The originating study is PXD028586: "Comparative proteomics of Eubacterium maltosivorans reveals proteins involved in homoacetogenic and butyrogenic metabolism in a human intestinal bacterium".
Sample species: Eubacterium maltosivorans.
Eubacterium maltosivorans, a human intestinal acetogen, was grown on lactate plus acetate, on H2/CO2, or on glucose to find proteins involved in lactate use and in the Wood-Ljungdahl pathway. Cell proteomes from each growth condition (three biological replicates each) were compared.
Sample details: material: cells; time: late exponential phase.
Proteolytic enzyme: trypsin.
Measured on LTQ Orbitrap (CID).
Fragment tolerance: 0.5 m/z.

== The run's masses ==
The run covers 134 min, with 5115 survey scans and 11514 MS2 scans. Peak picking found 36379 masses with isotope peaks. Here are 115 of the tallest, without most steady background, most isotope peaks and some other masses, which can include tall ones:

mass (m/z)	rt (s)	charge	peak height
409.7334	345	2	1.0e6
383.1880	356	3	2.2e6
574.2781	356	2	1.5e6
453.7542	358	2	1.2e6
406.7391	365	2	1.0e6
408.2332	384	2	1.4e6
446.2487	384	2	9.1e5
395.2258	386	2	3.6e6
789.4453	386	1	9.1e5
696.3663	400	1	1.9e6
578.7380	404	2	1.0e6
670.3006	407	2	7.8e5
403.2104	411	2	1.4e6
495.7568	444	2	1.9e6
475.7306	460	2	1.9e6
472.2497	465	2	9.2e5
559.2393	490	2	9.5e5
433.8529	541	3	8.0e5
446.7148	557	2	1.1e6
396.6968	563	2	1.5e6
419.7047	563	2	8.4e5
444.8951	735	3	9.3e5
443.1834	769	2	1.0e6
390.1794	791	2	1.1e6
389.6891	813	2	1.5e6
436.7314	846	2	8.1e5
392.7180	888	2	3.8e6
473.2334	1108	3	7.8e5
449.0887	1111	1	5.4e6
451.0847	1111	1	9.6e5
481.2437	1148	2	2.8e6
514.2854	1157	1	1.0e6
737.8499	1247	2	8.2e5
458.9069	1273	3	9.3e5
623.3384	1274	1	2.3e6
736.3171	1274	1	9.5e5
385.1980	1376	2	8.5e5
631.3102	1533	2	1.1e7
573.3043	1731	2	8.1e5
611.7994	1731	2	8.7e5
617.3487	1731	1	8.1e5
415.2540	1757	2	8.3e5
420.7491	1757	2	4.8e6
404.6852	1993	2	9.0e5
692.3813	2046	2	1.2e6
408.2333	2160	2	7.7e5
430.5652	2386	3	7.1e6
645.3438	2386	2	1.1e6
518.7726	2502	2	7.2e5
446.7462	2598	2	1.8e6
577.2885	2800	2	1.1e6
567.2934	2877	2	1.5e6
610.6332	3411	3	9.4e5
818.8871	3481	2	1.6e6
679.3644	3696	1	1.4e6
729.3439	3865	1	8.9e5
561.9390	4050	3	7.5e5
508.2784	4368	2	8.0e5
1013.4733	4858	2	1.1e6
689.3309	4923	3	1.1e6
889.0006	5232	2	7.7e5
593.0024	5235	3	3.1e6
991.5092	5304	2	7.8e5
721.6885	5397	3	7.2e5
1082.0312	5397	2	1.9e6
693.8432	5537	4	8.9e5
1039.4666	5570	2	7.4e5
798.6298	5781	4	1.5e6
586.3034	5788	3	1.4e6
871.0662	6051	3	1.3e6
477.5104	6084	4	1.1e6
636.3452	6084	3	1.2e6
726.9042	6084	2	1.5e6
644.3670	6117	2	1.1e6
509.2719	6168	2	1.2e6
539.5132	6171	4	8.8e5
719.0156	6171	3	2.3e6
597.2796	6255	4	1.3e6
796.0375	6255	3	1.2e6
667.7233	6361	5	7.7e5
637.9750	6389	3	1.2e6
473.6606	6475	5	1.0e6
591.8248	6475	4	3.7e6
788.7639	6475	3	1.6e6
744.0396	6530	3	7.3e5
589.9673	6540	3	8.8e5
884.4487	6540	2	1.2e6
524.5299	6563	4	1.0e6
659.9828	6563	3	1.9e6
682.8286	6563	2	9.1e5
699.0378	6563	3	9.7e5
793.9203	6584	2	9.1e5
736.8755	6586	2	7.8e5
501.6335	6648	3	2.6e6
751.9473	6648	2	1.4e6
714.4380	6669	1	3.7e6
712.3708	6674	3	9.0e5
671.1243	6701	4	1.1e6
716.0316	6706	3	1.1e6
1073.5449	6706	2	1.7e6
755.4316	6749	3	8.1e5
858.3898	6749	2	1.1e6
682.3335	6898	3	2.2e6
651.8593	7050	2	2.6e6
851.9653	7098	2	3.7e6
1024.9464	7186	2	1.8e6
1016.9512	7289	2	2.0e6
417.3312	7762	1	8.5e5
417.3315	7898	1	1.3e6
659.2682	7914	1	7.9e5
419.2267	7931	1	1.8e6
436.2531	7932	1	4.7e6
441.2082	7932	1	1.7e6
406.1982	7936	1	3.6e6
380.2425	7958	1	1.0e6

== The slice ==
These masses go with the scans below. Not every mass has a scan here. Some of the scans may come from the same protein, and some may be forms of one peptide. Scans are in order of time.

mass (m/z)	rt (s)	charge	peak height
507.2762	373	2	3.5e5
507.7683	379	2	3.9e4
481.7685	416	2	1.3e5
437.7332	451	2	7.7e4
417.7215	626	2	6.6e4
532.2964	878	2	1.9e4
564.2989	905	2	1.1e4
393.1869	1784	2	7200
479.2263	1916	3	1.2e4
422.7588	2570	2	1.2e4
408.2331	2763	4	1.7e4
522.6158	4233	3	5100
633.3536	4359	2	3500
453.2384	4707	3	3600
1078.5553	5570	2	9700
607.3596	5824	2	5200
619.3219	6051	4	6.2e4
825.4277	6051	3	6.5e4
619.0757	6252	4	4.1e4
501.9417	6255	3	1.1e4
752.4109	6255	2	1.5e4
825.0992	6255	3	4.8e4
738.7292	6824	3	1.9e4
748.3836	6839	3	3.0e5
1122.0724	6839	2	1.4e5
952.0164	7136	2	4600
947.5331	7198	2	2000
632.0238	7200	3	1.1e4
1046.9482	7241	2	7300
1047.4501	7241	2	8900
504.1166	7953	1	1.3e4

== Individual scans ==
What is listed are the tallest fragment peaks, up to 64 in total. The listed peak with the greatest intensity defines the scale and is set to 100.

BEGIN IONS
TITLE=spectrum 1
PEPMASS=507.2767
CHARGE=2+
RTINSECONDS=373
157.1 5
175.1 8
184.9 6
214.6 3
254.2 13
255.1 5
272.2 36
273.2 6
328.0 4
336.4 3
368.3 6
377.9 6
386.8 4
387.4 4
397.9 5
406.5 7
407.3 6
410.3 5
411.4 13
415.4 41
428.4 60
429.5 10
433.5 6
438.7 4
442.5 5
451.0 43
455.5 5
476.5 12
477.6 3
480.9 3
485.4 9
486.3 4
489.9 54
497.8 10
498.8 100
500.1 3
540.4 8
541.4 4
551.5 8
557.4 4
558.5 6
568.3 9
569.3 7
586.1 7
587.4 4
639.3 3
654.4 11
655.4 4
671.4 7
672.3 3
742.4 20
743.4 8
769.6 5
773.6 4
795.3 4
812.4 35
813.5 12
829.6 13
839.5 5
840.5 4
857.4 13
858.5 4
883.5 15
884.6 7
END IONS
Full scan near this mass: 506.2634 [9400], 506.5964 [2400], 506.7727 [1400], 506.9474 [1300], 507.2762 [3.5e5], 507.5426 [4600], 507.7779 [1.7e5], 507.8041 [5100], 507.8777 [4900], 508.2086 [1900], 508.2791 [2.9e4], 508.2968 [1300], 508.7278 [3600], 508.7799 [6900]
Suggested sequence: IAGTNERPR (confidence 0.99)
Protein: Large ribosomal subunit protein uL18 (rplR, A0A4P9C8C1)
Fragment matches: 428.4: y3; 451.0: y8^2; 415.4: y7^2; 272.2: y2; 812.4: y7-NH3; 742.4: b7; 883.5: y8-NH3; 829.6: y7; 254.2: y2-H2O; 411.4: y3-NH3 or b8-H2O^2; 813.5: y7-NH3 M+1; 654.4: y5-NH3; 429.5: y3 M+1; 568.3: b6-H2O; 175.1: y1; 540.4: y4-NH3; 743.4: b7 M+1; 671.4: y5; 884.6: y8-NH3 M+1; 410.3: y3-H2O; 839.5: b8; 557.4: y4; 655.4: y5-NH3 M+1; 672.3: y5 M+1

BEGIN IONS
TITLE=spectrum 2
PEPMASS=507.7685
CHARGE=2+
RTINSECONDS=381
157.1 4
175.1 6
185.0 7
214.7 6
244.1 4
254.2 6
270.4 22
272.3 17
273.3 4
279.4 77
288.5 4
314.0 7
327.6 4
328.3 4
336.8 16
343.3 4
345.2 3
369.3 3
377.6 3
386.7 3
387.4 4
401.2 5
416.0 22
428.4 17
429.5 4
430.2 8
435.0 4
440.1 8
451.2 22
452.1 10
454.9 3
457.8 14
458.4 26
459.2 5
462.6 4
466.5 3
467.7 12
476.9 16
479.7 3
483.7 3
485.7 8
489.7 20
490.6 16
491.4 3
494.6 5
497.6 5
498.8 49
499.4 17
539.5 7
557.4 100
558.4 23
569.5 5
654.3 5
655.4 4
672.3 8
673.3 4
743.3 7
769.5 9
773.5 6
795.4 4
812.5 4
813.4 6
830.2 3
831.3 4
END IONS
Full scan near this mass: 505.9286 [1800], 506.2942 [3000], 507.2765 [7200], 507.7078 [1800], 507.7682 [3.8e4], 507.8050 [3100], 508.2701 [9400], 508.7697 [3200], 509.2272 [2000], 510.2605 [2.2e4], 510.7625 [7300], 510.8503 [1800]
Compared with scan 1, this peptide measures about 0.98 Da heavier. Shared peaks include scan 1's y1, y2, y3, y4 and y8^2.
Suggested sequence: IAGTN(+0.98)ERPR (confidence 0.99)
Protein: Large ribosomal subunit protein uL18 (rplR, A0A4P9C8C1)
Fragment matches: 557.4: y4; 279.4: y4^2; 498.8: precursor-H2O^2; 458.4: b5; 558.4: y4 M+1; 416.0: y7^2; 451.2: y8^2; 270.4: y4-H2O^2; 272.3: y2; 428.4: y3; 336.8: y5^2; 672.3: y5; 773.5: y6; 254.2: y2-H2O; 175.1: y1; 569.5: b6-H2O; 654.3: y5-H2O; 673.3: y5 M+1; 429.5: y3 M+1; 343.3: b4

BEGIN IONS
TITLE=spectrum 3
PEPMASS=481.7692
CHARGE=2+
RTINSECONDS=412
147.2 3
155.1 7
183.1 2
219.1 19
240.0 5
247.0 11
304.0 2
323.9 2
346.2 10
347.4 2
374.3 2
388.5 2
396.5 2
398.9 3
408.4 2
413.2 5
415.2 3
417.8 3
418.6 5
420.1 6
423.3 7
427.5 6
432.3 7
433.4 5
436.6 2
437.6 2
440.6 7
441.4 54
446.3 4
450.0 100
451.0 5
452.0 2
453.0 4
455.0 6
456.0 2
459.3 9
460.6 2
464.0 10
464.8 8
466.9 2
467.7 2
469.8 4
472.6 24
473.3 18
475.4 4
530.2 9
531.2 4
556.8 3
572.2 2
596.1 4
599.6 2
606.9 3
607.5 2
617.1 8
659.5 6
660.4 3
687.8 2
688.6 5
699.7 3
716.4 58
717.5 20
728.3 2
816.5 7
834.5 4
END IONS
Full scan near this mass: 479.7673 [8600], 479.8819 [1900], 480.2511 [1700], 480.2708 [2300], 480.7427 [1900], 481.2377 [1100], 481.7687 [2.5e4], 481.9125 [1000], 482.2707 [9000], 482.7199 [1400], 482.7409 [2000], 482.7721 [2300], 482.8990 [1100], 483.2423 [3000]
Suggested sequence: M(+15.99)VGEAIAKK (confidence 0.99)
Protein: Large ribosomal subunit protein uL18 (rplR, A0A4P9C8C1)
Fragment matches: 716.4: y7; 472.6: precursor-H2O^2; 717.5: y7 M+1; 219.1: a2; 247.0: b2; 346.2: y3; 530.2: y5; 459.3: y4; 617.1: b6; 816.5: b8; 659.5: y6; 531.2: y5 M+1; 415.2: b4-H2O; 660.4: y6 M+1; 147.2: y1; 304.0: b3

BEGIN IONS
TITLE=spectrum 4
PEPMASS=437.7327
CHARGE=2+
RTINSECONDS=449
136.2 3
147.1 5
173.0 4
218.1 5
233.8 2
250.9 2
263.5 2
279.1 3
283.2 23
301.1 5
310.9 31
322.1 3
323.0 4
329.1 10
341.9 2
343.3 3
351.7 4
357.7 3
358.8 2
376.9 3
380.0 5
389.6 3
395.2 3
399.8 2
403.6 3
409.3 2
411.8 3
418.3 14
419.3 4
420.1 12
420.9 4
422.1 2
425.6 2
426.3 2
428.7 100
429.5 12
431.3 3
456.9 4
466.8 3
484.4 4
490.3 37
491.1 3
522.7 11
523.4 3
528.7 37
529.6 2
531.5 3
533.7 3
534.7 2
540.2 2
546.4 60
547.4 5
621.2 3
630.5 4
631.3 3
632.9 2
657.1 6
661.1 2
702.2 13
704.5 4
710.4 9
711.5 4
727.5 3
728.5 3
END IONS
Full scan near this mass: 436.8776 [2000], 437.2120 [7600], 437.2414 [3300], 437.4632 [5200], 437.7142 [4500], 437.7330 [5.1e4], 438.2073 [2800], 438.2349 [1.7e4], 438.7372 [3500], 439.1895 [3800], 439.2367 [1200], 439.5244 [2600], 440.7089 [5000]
Suggested sequence: QEAEAKAK (confidence 0.35)
Protein: Colicin import membrane protein (CPZ25_010640, A0A4P9C8M1), if the peptide is right
Fragment matches: 428.7: precursor-H2O^2; 546.4: y5; 310.9: b3-H2O; 329.1: b3; 710.4: b7-H2O; 657.1: b6; 301.1: a3; 547.4: y5 M+1; 218.1: y2; 147.1: y1; 711.5: b7-H2O M+1

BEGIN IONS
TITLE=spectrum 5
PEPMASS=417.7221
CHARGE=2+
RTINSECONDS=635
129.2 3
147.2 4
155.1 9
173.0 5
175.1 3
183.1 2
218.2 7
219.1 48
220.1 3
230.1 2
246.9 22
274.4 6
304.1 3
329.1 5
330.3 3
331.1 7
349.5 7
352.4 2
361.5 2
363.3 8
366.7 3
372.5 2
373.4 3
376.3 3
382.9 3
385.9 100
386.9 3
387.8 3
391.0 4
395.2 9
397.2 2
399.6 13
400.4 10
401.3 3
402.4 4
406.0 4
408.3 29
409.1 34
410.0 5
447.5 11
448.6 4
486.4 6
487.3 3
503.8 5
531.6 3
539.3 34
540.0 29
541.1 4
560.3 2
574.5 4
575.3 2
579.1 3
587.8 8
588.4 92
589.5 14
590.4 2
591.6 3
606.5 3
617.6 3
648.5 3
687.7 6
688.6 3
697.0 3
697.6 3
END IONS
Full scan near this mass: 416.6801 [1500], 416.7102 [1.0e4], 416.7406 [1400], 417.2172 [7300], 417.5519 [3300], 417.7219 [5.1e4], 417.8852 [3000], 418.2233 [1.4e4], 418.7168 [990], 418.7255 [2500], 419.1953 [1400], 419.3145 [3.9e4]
Relative to scan 3, this peptide measures about 128.09 Da lighter. The peaks in common include scan 3's b2, b3 and y1. Shifted by that mass: scan 3's y3 to 218.2 (y2 here), y4 to 331.1 (y3 here), y7 to 588.4 (y6 here).
Suggested sequence: M(+15.99)VGEAIAK (confidence 0.99)
Protein: Large ribosomal subunit protein uL18 (rplR, A0A4P9C8C1)
Fragment matches: 588.4: y6; 219.1: a2; 409.1: precursor-H2O^2; 246.9: b2; 589.5: y6 M+1; 331.1: y3; 218.2: y2; 147.2: y1; 304.1: b3

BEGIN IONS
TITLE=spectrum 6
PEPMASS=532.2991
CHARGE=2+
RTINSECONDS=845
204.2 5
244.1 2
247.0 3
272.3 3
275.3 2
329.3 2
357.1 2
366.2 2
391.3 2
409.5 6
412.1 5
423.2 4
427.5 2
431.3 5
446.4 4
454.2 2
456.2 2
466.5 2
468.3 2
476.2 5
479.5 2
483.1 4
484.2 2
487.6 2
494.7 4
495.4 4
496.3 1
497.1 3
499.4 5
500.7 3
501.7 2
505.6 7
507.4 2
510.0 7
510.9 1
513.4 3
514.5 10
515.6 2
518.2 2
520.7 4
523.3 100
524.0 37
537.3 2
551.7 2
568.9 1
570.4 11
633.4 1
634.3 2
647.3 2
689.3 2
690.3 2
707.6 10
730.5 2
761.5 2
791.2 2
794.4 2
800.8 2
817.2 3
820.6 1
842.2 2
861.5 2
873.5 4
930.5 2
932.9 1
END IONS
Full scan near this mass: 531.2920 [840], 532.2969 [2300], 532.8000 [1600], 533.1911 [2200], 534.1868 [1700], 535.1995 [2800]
Suggested sequence: ENIHPVAVGK (confidence 0.98)
Protein: Phosphomethylpyrimidine synthase (CPZ25_011275, A0A4P9CAQ1)
Fragment matches: 523.3: precursor-H2O^2; 570.4: y6; 707.6: y7; 204.2: y2; 761.5: b7

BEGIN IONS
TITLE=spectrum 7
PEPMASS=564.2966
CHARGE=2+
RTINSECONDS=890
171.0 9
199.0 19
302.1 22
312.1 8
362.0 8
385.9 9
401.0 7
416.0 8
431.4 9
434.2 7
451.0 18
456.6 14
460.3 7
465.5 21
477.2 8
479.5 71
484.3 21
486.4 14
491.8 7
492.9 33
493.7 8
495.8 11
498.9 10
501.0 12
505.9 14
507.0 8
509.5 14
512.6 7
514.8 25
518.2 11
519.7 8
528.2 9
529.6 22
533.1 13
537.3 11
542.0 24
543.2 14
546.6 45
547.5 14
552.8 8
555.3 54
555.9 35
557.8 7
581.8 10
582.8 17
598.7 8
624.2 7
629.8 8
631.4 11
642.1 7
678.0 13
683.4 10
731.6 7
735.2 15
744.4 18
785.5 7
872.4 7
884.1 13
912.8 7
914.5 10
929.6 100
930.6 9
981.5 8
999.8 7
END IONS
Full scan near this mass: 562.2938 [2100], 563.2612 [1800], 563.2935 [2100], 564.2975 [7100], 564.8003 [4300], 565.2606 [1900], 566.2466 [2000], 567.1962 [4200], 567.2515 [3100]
Suggested sequence: VVGQEEPIEK (confidence 0.99)
Protein: Chaperone protein ClpB (clpB, A0A4P9C3N4)
Fragment matches: 929.6: y8; 555.3: precursor-H2O^2; 514.8: y9^2; 465.5: y8^2; 199.0: b2; 744.4: y6; 486.4: y4; 930.6: y8 M+1; 981.5: b9; 872.4: y7; 624.2: b6-H2O

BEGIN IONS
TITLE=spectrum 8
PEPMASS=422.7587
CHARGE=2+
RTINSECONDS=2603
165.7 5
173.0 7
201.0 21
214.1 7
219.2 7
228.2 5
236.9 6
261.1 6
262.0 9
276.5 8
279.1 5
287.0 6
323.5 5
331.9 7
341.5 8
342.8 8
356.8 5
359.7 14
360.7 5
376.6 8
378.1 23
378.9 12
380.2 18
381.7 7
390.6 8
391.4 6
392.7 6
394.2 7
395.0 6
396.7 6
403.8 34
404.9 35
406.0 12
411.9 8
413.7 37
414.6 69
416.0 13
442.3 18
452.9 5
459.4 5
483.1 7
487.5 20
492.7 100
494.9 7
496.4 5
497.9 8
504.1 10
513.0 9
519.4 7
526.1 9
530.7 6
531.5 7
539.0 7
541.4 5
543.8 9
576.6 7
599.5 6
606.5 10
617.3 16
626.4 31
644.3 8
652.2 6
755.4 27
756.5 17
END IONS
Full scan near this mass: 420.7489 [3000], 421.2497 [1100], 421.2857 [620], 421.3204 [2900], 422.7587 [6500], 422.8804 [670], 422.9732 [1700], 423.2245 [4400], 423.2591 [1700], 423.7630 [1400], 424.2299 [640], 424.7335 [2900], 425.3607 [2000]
Suggested sequence: VKITAIEA (confidence 0.99)
Protein: Large ribosomal subunit protein bL21 (rplU, A0A4P9C3V0)
Fragment matches: 414.6: precursor-NH3^2; 413.7: precursor-H2O^2; 626.4: b6; 755.4: b7; 201.0: y2-H2O; 442.3: b4; 756.5: b7 M+1; 617.3: y6; 504.1: y5; 228.2: b2

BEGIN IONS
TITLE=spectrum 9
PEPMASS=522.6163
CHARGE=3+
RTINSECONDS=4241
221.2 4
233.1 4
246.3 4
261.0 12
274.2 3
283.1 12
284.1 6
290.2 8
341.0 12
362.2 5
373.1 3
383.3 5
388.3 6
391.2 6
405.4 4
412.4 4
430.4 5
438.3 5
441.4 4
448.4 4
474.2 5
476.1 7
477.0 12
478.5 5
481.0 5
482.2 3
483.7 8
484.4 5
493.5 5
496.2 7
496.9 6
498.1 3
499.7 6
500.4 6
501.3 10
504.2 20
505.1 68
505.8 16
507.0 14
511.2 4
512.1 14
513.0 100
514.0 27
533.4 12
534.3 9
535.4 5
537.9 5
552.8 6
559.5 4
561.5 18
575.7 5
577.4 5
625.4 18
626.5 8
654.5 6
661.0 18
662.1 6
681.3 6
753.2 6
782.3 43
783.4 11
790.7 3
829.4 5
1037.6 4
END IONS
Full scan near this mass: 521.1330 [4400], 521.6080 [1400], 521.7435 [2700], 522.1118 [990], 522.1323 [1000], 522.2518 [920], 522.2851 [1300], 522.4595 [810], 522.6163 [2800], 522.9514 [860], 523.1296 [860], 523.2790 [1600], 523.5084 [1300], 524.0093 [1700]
Suggested sequence: SARPDAPAEAVLAAAR (confidence 0.98)
Protein: ABC transporter ATP-binding protein (CPZ25_017515, A0A4P9CDT6)
Fragment matches: 661.0: b14^2; 625.4: b13^2; 533.4: b11^2; 501.3: y5; 483.7: b10^2; 388.3: y4; 246.3: y2; 412.4: b4; 448.4: b9^2

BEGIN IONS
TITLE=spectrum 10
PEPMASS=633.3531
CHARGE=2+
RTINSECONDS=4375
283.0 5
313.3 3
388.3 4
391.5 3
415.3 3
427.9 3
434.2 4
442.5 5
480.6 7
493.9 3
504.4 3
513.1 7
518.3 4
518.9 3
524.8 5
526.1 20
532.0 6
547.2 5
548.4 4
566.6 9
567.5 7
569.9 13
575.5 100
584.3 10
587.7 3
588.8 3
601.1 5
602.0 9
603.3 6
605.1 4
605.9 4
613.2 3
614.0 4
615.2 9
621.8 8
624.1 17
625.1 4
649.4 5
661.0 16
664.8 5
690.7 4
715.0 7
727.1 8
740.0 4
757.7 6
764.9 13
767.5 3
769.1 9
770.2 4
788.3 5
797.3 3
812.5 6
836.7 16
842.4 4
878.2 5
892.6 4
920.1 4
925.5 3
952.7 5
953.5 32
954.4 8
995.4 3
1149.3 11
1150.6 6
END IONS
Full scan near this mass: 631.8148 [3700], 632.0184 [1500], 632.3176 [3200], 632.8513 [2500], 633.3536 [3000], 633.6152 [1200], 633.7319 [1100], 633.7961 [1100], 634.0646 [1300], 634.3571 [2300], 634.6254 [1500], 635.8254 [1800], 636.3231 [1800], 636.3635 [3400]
Suggested sequence: unknown

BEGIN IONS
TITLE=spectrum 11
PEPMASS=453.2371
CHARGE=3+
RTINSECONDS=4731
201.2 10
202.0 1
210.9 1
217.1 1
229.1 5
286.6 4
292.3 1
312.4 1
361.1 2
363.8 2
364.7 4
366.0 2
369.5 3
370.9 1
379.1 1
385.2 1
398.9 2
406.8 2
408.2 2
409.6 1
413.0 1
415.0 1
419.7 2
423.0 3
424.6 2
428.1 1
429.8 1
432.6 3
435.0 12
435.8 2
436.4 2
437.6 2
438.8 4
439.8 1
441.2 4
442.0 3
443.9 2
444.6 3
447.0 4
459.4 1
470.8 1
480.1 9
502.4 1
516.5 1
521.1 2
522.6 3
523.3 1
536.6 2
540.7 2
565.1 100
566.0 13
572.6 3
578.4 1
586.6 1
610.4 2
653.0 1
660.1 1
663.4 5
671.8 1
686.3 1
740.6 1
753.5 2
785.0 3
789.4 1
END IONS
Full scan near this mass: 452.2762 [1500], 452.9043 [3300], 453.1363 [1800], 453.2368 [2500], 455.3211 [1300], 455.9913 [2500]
Suggested sequence: DIGIDRDLFHR selected as M+1 (confidence 0.90)
Protein: sn-glycerol-1-phosphate dehydrogenase (CPZ25_014105, A0A4P9C9Y8)
Fragment matches: 565.1: y9^2; 201.2: a2; 480.1: y7^2; 229.1: b2

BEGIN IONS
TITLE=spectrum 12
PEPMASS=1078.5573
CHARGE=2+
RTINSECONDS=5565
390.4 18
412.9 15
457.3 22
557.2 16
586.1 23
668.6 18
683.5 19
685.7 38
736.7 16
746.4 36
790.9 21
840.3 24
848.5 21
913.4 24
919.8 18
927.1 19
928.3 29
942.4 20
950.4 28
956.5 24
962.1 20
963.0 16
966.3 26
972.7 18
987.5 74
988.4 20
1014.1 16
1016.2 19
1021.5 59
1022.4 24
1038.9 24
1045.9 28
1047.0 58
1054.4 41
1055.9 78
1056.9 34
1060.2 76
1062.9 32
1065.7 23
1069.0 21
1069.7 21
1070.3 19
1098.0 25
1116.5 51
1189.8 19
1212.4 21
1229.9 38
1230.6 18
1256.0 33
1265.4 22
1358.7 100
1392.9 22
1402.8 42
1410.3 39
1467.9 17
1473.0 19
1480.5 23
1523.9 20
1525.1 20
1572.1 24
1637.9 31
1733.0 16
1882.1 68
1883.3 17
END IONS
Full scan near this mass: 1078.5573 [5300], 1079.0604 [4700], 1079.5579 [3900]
Suggested sequence: VQQDDVIEIEKLNLEDGAK (confidence 0.99)
Protein: Large ribosomal subunit protein bL21 (rplU, A0A4P9C3V0)
Fragment matches: 1358.7: y12; 987.5: y9; 1882.1: b16; 1116.5: y10; 1229.9: y11; 746.4: y7; 1637.9: b14; 586.1: b5; 1069.7: precursor-H2O^2; 988.4: y9 M+1; 390.4: y4; 1883.3: b16 M+1; 736.7: y13^2

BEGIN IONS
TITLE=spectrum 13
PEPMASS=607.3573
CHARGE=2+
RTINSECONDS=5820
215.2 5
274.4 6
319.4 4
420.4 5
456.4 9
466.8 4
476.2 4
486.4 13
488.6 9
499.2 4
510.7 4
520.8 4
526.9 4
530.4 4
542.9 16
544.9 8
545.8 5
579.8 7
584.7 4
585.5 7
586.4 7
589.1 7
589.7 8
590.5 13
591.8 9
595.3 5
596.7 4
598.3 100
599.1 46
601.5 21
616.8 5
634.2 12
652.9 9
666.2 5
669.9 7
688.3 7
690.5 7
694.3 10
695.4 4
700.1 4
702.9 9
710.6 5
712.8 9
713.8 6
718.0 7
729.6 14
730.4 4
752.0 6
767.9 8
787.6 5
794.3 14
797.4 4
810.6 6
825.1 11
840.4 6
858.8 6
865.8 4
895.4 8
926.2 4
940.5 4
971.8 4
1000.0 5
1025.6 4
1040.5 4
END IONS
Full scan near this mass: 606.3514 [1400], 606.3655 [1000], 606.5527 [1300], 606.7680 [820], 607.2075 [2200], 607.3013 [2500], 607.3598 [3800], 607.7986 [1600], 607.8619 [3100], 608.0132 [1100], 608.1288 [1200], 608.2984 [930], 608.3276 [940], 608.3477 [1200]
Suggested sequence: unknown

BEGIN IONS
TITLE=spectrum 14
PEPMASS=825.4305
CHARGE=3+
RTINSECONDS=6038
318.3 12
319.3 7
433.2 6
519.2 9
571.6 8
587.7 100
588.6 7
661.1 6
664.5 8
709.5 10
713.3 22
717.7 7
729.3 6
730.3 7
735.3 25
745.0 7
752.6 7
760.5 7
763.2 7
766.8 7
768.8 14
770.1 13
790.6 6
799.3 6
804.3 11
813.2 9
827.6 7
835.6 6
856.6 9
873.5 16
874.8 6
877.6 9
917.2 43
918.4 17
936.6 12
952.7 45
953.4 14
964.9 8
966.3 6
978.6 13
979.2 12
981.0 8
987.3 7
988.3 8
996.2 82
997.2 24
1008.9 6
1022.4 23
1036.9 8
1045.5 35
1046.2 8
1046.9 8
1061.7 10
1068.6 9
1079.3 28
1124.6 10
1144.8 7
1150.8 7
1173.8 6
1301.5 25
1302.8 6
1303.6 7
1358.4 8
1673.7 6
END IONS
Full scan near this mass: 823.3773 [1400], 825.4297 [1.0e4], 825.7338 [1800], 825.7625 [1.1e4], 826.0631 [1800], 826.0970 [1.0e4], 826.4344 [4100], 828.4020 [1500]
Suggested sequence: GITLVSASTLDKDLRDQVEN(+0.98)GGGK (confidence 0.90)
Protein: Large ribosomal subunit protein uL18 (rplR, A0A4P9C8C1)
Fragment matches: 587.7: y11^2; 996.2: y19^2; 952.7: y18^2; 917.2: y17^2; 1045.5: y20^2; 1079.3: b20^2; 1301.5: b13; 735.3: y21^3; 873.5: y16^2; 768.8: y22^3; 318.3: y4; 1036.9: y20-H2O^2 or y20-NH3^2; 571.6: b6; 664.5: y19^3; 766.8: y14^2; 1173.8: y11; 433.2: y5

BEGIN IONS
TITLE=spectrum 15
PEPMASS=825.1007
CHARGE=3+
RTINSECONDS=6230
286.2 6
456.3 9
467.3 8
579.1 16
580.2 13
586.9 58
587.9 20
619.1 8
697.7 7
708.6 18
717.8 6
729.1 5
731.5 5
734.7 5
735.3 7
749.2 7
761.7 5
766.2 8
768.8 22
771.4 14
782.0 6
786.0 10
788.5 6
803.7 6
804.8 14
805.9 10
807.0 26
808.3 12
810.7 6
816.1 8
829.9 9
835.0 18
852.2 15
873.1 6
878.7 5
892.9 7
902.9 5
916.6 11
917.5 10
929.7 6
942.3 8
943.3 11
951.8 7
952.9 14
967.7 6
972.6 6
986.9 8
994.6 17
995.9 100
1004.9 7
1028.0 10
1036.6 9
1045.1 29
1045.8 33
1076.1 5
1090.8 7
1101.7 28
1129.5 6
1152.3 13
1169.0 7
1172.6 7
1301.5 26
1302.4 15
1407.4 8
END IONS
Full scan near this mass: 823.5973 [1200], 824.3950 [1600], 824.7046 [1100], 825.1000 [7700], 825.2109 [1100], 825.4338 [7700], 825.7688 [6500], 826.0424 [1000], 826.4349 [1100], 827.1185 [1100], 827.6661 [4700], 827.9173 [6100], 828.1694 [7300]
Relative to scan 14, the neutral mass is about 0.99 Da lighter. Shared peaks include scan 14's b13, y16^2, y19^2 and y20^2.
Suggested sequence: GITLVSASTLDKDLRDQVENGGGK (confidence 0.99)
Protein: Large ribosomal subunit protein uL18 (rplR, A0A4P9C8C1)
Fragment matches: 995.9: y19^2; 586.9: y11^2; 1045.1: y20^2; 1101.7: y21^2; 1301.5: b13; 708.6: y13^2; 1302.4: b13 M+1; 771.4: y8-NH3; 1152.3: y22^2; 916.6: y17^2; 786.0: b15^2; 456.3: a5; 766.2: y14^2; 1172.6: y11; 873.1: y16^2; 788.5: y8

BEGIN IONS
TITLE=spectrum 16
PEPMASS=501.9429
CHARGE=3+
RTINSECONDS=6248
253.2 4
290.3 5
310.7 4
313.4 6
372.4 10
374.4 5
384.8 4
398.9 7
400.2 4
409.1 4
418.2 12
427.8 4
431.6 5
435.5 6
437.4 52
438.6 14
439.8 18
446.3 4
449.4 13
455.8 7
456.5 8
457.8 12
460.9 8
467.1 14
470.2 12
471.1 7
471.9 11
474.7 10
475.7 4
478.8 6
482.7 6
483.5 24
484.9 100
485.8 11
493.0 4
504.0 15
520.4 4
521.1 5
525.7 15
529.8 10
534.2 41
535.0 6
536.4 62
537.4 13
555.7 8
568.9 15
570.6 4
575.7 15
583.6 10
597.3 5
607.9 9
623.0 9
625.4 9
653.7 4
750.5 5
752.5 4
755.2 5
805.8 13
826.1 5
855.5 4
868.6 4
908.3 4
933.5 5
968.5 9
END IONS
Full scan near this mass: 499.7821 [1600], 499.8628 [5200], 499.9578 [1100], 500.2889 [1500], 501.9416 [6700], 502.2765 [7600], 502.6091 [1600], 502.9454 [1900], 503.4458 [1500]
Suggested sequence: KALAAGIEDVVFDR (confidence 0.99)
Protein: Large ribosomal subunit protein uL18 (rplR, A0A4P9C8C1)
Fragment matches: 484.9: b10^2; 536.4: y4; 437.4: y3; 534.2: b11^2; 525.7: y9^2 or b11-H2O^2; 537.4: y4 M+1; 625.4: b7; 968.5: b10; 607.9: b12^2; 435.5: b9^2; 290.3: y2; 750.5: y6

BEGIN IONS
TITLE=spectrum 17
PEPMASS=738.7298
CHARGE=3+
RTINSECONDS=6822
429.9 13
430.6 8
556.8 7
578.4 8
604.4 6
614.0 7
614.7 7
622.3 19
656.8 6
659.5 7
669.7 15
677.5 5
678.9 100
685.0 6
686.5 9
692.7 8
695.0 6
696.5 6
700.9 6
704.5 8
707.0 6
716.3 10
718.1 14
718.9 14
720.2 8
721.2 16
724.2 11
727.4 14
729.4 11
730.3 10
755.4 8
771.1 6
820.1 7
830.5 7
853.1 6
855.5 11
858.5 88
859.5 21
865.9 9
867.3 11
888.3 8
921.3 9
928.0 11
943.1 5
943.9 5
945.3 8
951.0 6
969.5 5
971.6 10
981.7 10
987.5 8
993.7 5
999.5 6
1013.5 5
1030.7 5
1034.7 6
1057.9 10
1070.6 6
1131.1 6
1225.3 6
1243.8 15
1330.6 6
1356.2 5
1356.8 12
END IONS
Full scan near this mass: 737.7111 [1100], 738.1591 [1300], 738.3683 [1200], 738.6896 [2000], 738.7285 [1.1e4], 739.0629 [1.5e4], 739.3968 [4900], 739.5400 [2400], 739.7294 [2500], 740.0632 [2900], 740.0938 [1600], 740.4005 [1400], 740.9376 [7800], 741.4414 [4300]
Suggested sequence: ELLFDRGGELLIPDESVVGR (confidence 0.90)
Protein: sn-glycerol-1-phosphate dehydrogenase (CPZ25_014105, A0A4P9C9Y8)
Fragment matches: 678.9: b12^2; 858.5: y8; 859.5: y8 M+1; 622.3: b11^2; 721.2: y14^2; 1243.8: b11; 727.4: b13^2; 429.9: y8^2; 1356.8: b12; 971.6: y9; 692.7: y13^2; 999.5: b9-H2O

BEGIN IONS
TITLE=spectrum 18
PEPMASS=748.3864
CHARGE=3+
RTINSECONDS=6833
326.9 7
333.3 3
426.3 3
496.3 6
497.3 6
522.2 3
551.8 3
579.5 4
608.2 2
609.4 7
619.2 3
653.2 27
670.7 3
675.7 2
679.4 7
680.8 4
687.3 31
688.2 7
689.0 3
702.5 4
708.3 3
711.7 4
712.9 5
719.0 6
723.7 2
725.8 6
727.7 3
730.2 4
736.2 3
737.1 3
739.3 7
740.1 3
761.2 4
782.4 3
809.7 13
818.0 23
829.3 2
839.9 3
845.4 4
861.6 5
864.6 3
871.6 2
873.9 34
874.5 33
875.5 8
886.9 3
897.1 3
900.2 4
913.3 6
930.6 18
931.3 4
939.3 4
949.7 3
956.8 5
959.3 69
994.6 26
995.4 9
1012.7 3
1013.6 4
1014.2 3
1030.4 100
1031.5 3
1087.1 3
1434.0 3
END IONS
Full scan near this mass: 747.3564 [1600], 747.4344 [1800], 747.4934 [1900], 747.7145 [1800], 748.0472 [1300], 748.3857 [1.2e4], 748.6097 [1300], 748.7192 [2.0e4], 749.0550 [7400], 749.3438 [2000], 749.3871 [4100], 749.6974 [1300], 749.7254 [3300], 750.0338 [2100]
Suggested sequence: ALAAGIEDVVFDRGGYIYTGR (confidence 0.99)
Protein: Large ribosomal subunit protein uL18 (rplR, A0A4P9C8C1)
Fragment matches: 1030.4: y19^2; 959.3: y17^2; 873.9: y15^2; 687.3: y19^3; 653.2: y11^2; 994.6: y18^2; 818.0: b16^2; 930.6: y16^2; 809.7: y14^2; 679.4: b13^2; 609.4: y5; 496.3: y4; 579.5: y10^2; 702.5: y12^2; 333.3: y3; 829.3: y7

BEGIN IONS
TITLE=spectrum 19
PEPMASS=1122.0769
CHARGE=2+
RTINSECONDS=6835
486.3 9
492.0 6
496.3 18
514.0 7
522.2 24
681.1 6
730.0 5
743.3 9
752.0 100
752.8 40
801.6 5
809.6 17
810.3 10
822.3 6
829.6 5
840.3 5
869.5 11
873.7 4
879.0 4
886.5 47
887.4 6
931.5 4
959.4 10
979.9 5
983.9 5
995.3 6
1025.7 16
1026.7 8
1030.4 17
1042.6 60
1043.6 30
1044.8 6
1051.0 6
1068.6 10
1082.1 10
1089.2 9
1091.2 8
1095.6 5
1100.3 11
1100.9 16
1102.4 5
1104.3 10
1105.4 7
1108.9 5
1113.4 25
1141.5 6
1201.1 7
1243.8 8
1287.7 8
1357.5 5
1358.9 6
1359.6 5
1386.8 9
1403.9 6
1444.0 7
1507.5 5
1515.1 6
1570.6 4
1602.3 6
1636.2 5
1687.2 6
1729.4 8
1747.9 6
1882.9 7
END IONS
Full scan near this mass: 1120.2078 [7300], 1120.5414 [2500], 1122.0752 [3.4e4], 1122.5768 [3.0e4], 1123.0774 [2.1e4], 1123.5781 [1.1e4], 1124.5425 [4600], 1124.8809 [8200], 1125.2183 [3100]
Same neutral mass as scan 18, in a different charge state and at about the same time. Shared peaks include scan 18's y4, y7, y14^2, y17^2 and y19^2.
Suggested sequence: ALAAGIEDVVFDRGGYIYTGR (confidence 0.99)
Protein: Large ribosomal subunit protein uL18 (rplR, A0A4P9C8C1)
Fragment matches: 752.0: y13^2; 1042.6: y9; 886.5: y8; 1043.6: y9 M+1; 1113.4: precursor-H2O^2; 496.3: y4; 1030.4: y19^2; 809.6: y14^2; 1025.7: y9-NH3; 869.5: y8-NH3; 1068.6: b11-H2O; 959.4: y17^2; 1386.8: y12-NH3 or a14; 1026.7: y9-NH3 M+1; 1287.7: y11-NH3; 1403.9: y12; 822.3: b9-H2O; 1747.9: b17; 887.4: y8 M+1; 829.6: y7; 840.3: b9

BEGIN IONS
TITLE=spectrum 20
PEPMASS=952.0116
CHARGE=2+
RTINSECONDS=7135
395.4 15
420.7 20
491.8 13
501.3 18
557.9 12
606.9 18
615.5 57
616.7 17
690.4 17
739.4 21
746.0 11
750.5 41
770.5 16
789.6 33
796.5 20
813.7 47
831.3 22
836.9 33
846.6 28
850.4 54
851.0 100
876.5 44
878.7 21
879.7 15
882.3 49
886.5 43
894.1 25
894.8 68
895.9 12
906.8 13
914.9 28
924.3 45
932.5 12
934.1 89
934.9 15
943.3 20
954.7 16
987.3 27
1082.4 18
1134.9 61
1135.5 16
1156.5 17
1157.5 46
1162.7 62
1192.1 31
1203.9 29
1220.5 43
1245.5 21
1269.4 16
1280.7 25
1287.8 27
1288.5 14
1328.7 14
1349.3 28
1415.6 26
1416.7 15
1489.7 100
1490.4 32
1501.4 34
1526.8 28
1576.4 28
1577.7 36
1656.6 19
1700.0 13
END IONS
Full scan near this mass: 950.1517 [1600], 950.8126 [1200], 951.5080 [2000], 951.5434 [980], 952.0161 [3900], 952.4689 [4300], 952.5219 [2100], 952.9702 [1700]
Suggested sequence: NPNSPIGSFLFLGPTGVGK selected as M+1 (confidence 0.65)
Protein: Chaperone protein ClpB (clpB, A0A4P9C3N4), if the peptide is right
Fragment matches: 1489.7: y15; 894.8: y18^2; 615.5: y7; 1287.8: b12; 739.4: a8; 616.7: y7 M+1; 1156.5: b11-H2O; 1135.5: y11

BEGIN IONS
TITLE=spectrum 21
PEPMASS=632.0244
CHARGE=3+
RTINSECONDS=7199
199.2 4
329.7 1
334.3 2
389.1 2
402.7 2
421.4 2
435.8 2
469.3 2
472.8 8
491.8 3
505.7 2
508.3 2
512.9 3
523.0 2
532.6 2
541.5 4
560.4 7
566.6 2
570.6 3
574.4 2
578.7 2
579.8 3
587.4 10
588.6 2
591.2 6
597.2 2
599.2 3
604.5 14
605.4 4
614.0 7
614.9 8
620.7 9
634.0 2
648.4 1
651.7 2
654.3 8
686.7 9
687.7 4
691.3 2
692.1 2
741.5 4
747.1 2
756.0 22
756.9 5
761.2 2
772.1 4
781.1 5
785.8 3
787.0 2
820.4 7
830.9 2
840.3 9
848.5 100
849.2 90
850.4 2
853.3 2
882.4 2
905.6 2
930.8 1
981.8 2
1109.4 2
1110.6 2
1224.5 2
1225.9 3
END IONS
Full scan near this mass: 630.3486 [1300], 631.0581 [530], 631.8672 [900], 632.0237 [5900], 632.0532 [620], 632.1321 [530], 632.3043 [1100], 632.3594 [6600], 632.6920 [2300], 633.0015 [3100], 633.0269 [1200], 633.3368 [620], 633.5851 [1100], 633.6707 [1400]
Suggested sequence: VVGQEEPIEKVVDAIIR (confidence 0.99)
Protein: Chaperone protein ClpB (clpB, A0A4P9C3N4)
Fragment matches: 848.5: y15^2; 756.0: y13^2; 587.4: y5; 686.7: y6; 820.4: y14^2; 687.7: y6 M+1; 199.2: b2; 512.9: y9-H2O^2; 588.6: y5 M+1

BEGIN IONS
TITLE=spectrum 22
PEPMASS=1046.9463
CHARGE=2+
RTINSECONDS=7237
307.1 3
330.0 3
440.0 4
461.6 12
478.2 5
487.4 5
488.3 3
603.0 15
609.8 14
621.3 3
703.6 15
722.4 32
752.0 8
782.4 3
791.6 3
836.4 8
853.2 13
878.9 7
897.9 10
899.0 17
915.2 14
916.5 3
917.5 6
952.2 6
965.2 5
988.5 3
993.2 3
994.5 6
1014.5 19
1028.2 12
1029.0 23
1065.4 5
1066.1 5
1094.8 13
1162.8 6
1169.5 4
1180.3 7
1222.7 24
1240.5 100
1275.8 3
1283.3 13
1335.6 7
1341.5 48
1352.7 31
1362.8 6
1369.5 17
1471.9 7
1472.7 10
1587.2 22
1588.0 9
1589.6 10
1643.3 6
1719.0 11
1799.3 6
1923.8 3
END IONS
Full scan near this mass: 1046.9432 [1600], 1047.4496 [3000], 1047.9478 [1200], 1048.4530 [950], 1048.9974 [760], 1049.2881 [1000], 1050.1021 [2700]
Suggested sequence: YGTALDMTPDDMFDMIEK (confidence 0.90)
Protein: Phosphomethylpyrimidine synthase (CPZ25_011275, A0A4P9CAQ1)
Fragment matches: 1240.5: y10; 1341.5: y11; 603.0: b6-H2O; 1283.3: a12; 853.2: b8; 1028.2: y8; 1472.7: y12; 752.0: b7; 1180.3: b11; 1065.4: b10; 478.2: a5; 782.4: y6; 621.3: b6

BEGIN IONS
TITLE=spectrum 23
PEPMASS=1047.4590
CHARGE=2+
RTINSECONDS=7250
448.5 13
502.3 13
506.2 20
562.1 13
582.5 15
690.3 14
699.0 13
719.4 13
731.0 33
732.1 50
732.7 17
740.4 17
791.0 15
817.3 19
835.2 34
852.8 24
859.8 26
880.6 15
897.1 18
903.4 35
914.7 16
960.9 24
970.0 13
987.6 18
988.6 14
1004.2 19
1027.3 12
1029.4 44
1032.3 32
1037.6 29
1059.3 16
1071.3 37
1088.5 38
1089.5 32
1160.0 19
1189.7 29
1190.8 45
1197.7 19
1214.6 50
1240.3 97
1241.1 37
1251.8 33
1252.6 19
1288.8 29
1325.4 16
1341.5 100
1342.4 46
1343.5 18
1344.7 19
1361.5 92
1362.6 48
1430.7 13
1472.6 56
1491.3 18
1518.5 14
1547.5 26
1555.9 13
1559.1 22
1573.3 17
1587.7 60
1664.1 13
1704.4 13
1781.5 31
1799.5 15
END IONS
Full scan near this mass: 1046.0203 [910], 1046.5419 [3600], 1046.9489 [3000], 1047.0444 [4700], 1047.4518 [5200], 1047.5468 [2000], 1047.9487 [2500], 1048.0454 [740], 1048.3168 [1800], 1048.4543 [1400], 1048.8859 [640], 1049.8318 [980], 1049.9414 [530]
Suggested sequence: YGTALDMTPDDMFDMIEK selected as M+1 (confidence 0.80)
Protein: Phosphomethylpyrimidine synthase (CPZ25_011275, A0A4P9CAQ1), if the peptide is right
Fragment matches: 1341.5: y11; 1240.3: y10; 1587.7: y13; 1472.6: y12; 1342.4: y11 M+1; 835.2: b8-H2O; 506.2: b5; 1704.4: b15; 502.3: y4-H2O

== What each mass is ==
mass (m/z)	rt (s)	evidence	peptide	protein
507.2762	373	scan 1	IAGTNERPR	rplR
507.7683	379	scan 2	IAGTN(+0.98)ERPR	rplR
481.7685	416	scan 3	M(+15.99)VGEAIAKK	rplR
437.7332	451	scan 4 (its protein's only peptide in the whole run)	QEAEAKAK (only a guess)	Colicin import membrane protein (A0A4P9C8M1), if the peptide is right (rests on one peptide)
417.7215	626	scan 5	M(+15.99)VGEAIAK	rplR
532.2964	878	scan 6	ENIHPVAVGK	Phosphomethylpyrimidine synthase (A0A4P9CAQ1)
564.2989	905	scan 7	VVGQEEPIEK	clpB
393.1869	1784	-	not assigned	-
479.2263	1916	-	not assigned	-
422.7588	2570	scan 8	VKITAIEA	rplU
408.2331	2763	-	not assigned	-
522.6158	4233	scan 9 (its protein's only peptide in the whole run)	SARPDAPAEAVLAAAR	ABC transporter ATP-binding protein (A0A4P9CDT6) (rests on one peptide)
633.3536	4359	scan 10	not assigned	-
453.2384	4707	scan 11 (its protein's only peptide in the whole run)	DIGIDRDLFHR selected as M+1	sn-glycerol-1-phosphate dehydrogenase (A0A4P9C9Y8) (rests on one peptide)
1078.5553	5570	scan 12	VQQDDVIEIEKLNLEDGAK	rplU
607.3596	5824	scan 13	not assigned	-
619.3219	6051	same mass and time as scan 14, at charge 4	GITLVSASTLDKDLRDQVEN(+0.98)GGGK	rplR
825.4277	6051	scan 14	GITLVSASTLDKDLRDQVEN(+0.98)GGGK	rplR
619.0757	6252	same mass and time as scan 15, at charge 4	GITLVSASTLDKDLRDQVENGGGK	rplR
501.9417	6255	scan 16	KALAAGIEDVVFDR	rplR
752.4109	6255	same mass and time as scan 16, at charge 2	KALAAGIEDVVFDR	rplR
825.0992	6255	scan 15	GITLVSASTLDKDLRDQVENGGGK	rplR
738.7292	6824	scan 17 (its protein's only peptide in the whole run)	ELLFDRGGELLIPDESVVGR	sn-glycerol-1-phosphate dehydrogenase (A0A4P9C9Y8) (rests on one peptide)
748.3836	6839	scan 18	ALAAGIEDVVFDRGGYIYTGR	rplR
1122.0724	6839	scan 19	ALAAGIEDVVFDRGGYIYTGR	rplR
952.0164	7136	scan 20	NPNSPIGSFLFLGPTGVGK selected as M+1 (uncertain)	clpB, if the peptide is right
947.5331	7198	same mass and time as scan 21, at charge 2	VVGQEEPIEKVVDAIIR	clpB
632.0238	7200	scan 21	VVGQEEPIEKVVDAIIR	clpB
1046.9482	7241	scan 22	YGTALDMTPDDMFDMIEK	Phosphomethylpyrimidine synthase (A0A4P9CAQ1)
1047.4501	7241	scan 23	YGTALDMTPDDMFDMIEK selected as M+1 (uncertain)	Phosphomethylpyrimidine synthase (A0A4P9CAQ1), if the peptide is right
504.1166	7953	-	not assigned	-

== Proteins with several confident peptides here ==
- Scans 1, 2, 3, 5, 14, 15, 16, 18 and 19: 6 peptides of Large ribosomal subunit protein uL18 (rplR, A0A4P9C8C1). These scans cover residues 22-30, 50-73 and 78-107 of its 122 residues.
- Scans 6 and 22: 2 peptides of Phosphomethylpyrimidine synthase (CPZ25_011275, A0A4P9CAQ1). These scans cover residues 47-56 and 133-150 of its 427 residues. Scan 23 may belong here too.
- Scans 7 and 21: 2 peptides of Chaperone protein ClpB (clpB, A0A4P9C3N4). These scans cover residues 578-594 of its 867 residues. Scan 20 may belong here too.
- Scans 8 and 12: 2 peptides of Large ribosomal subunit protein bL21 (rplU, A0A4P9C3V0). These scans cover residues 14-32 and 97-104 of its 104 residues.
- Scans 11 and 17: 2 peptides of sn-glycerol-1-phosphate dehydrogenase (CPZ25_014105, A0A4P9C9Y8). These scans cover residues 83-102 and 345-355 of its 393 residues.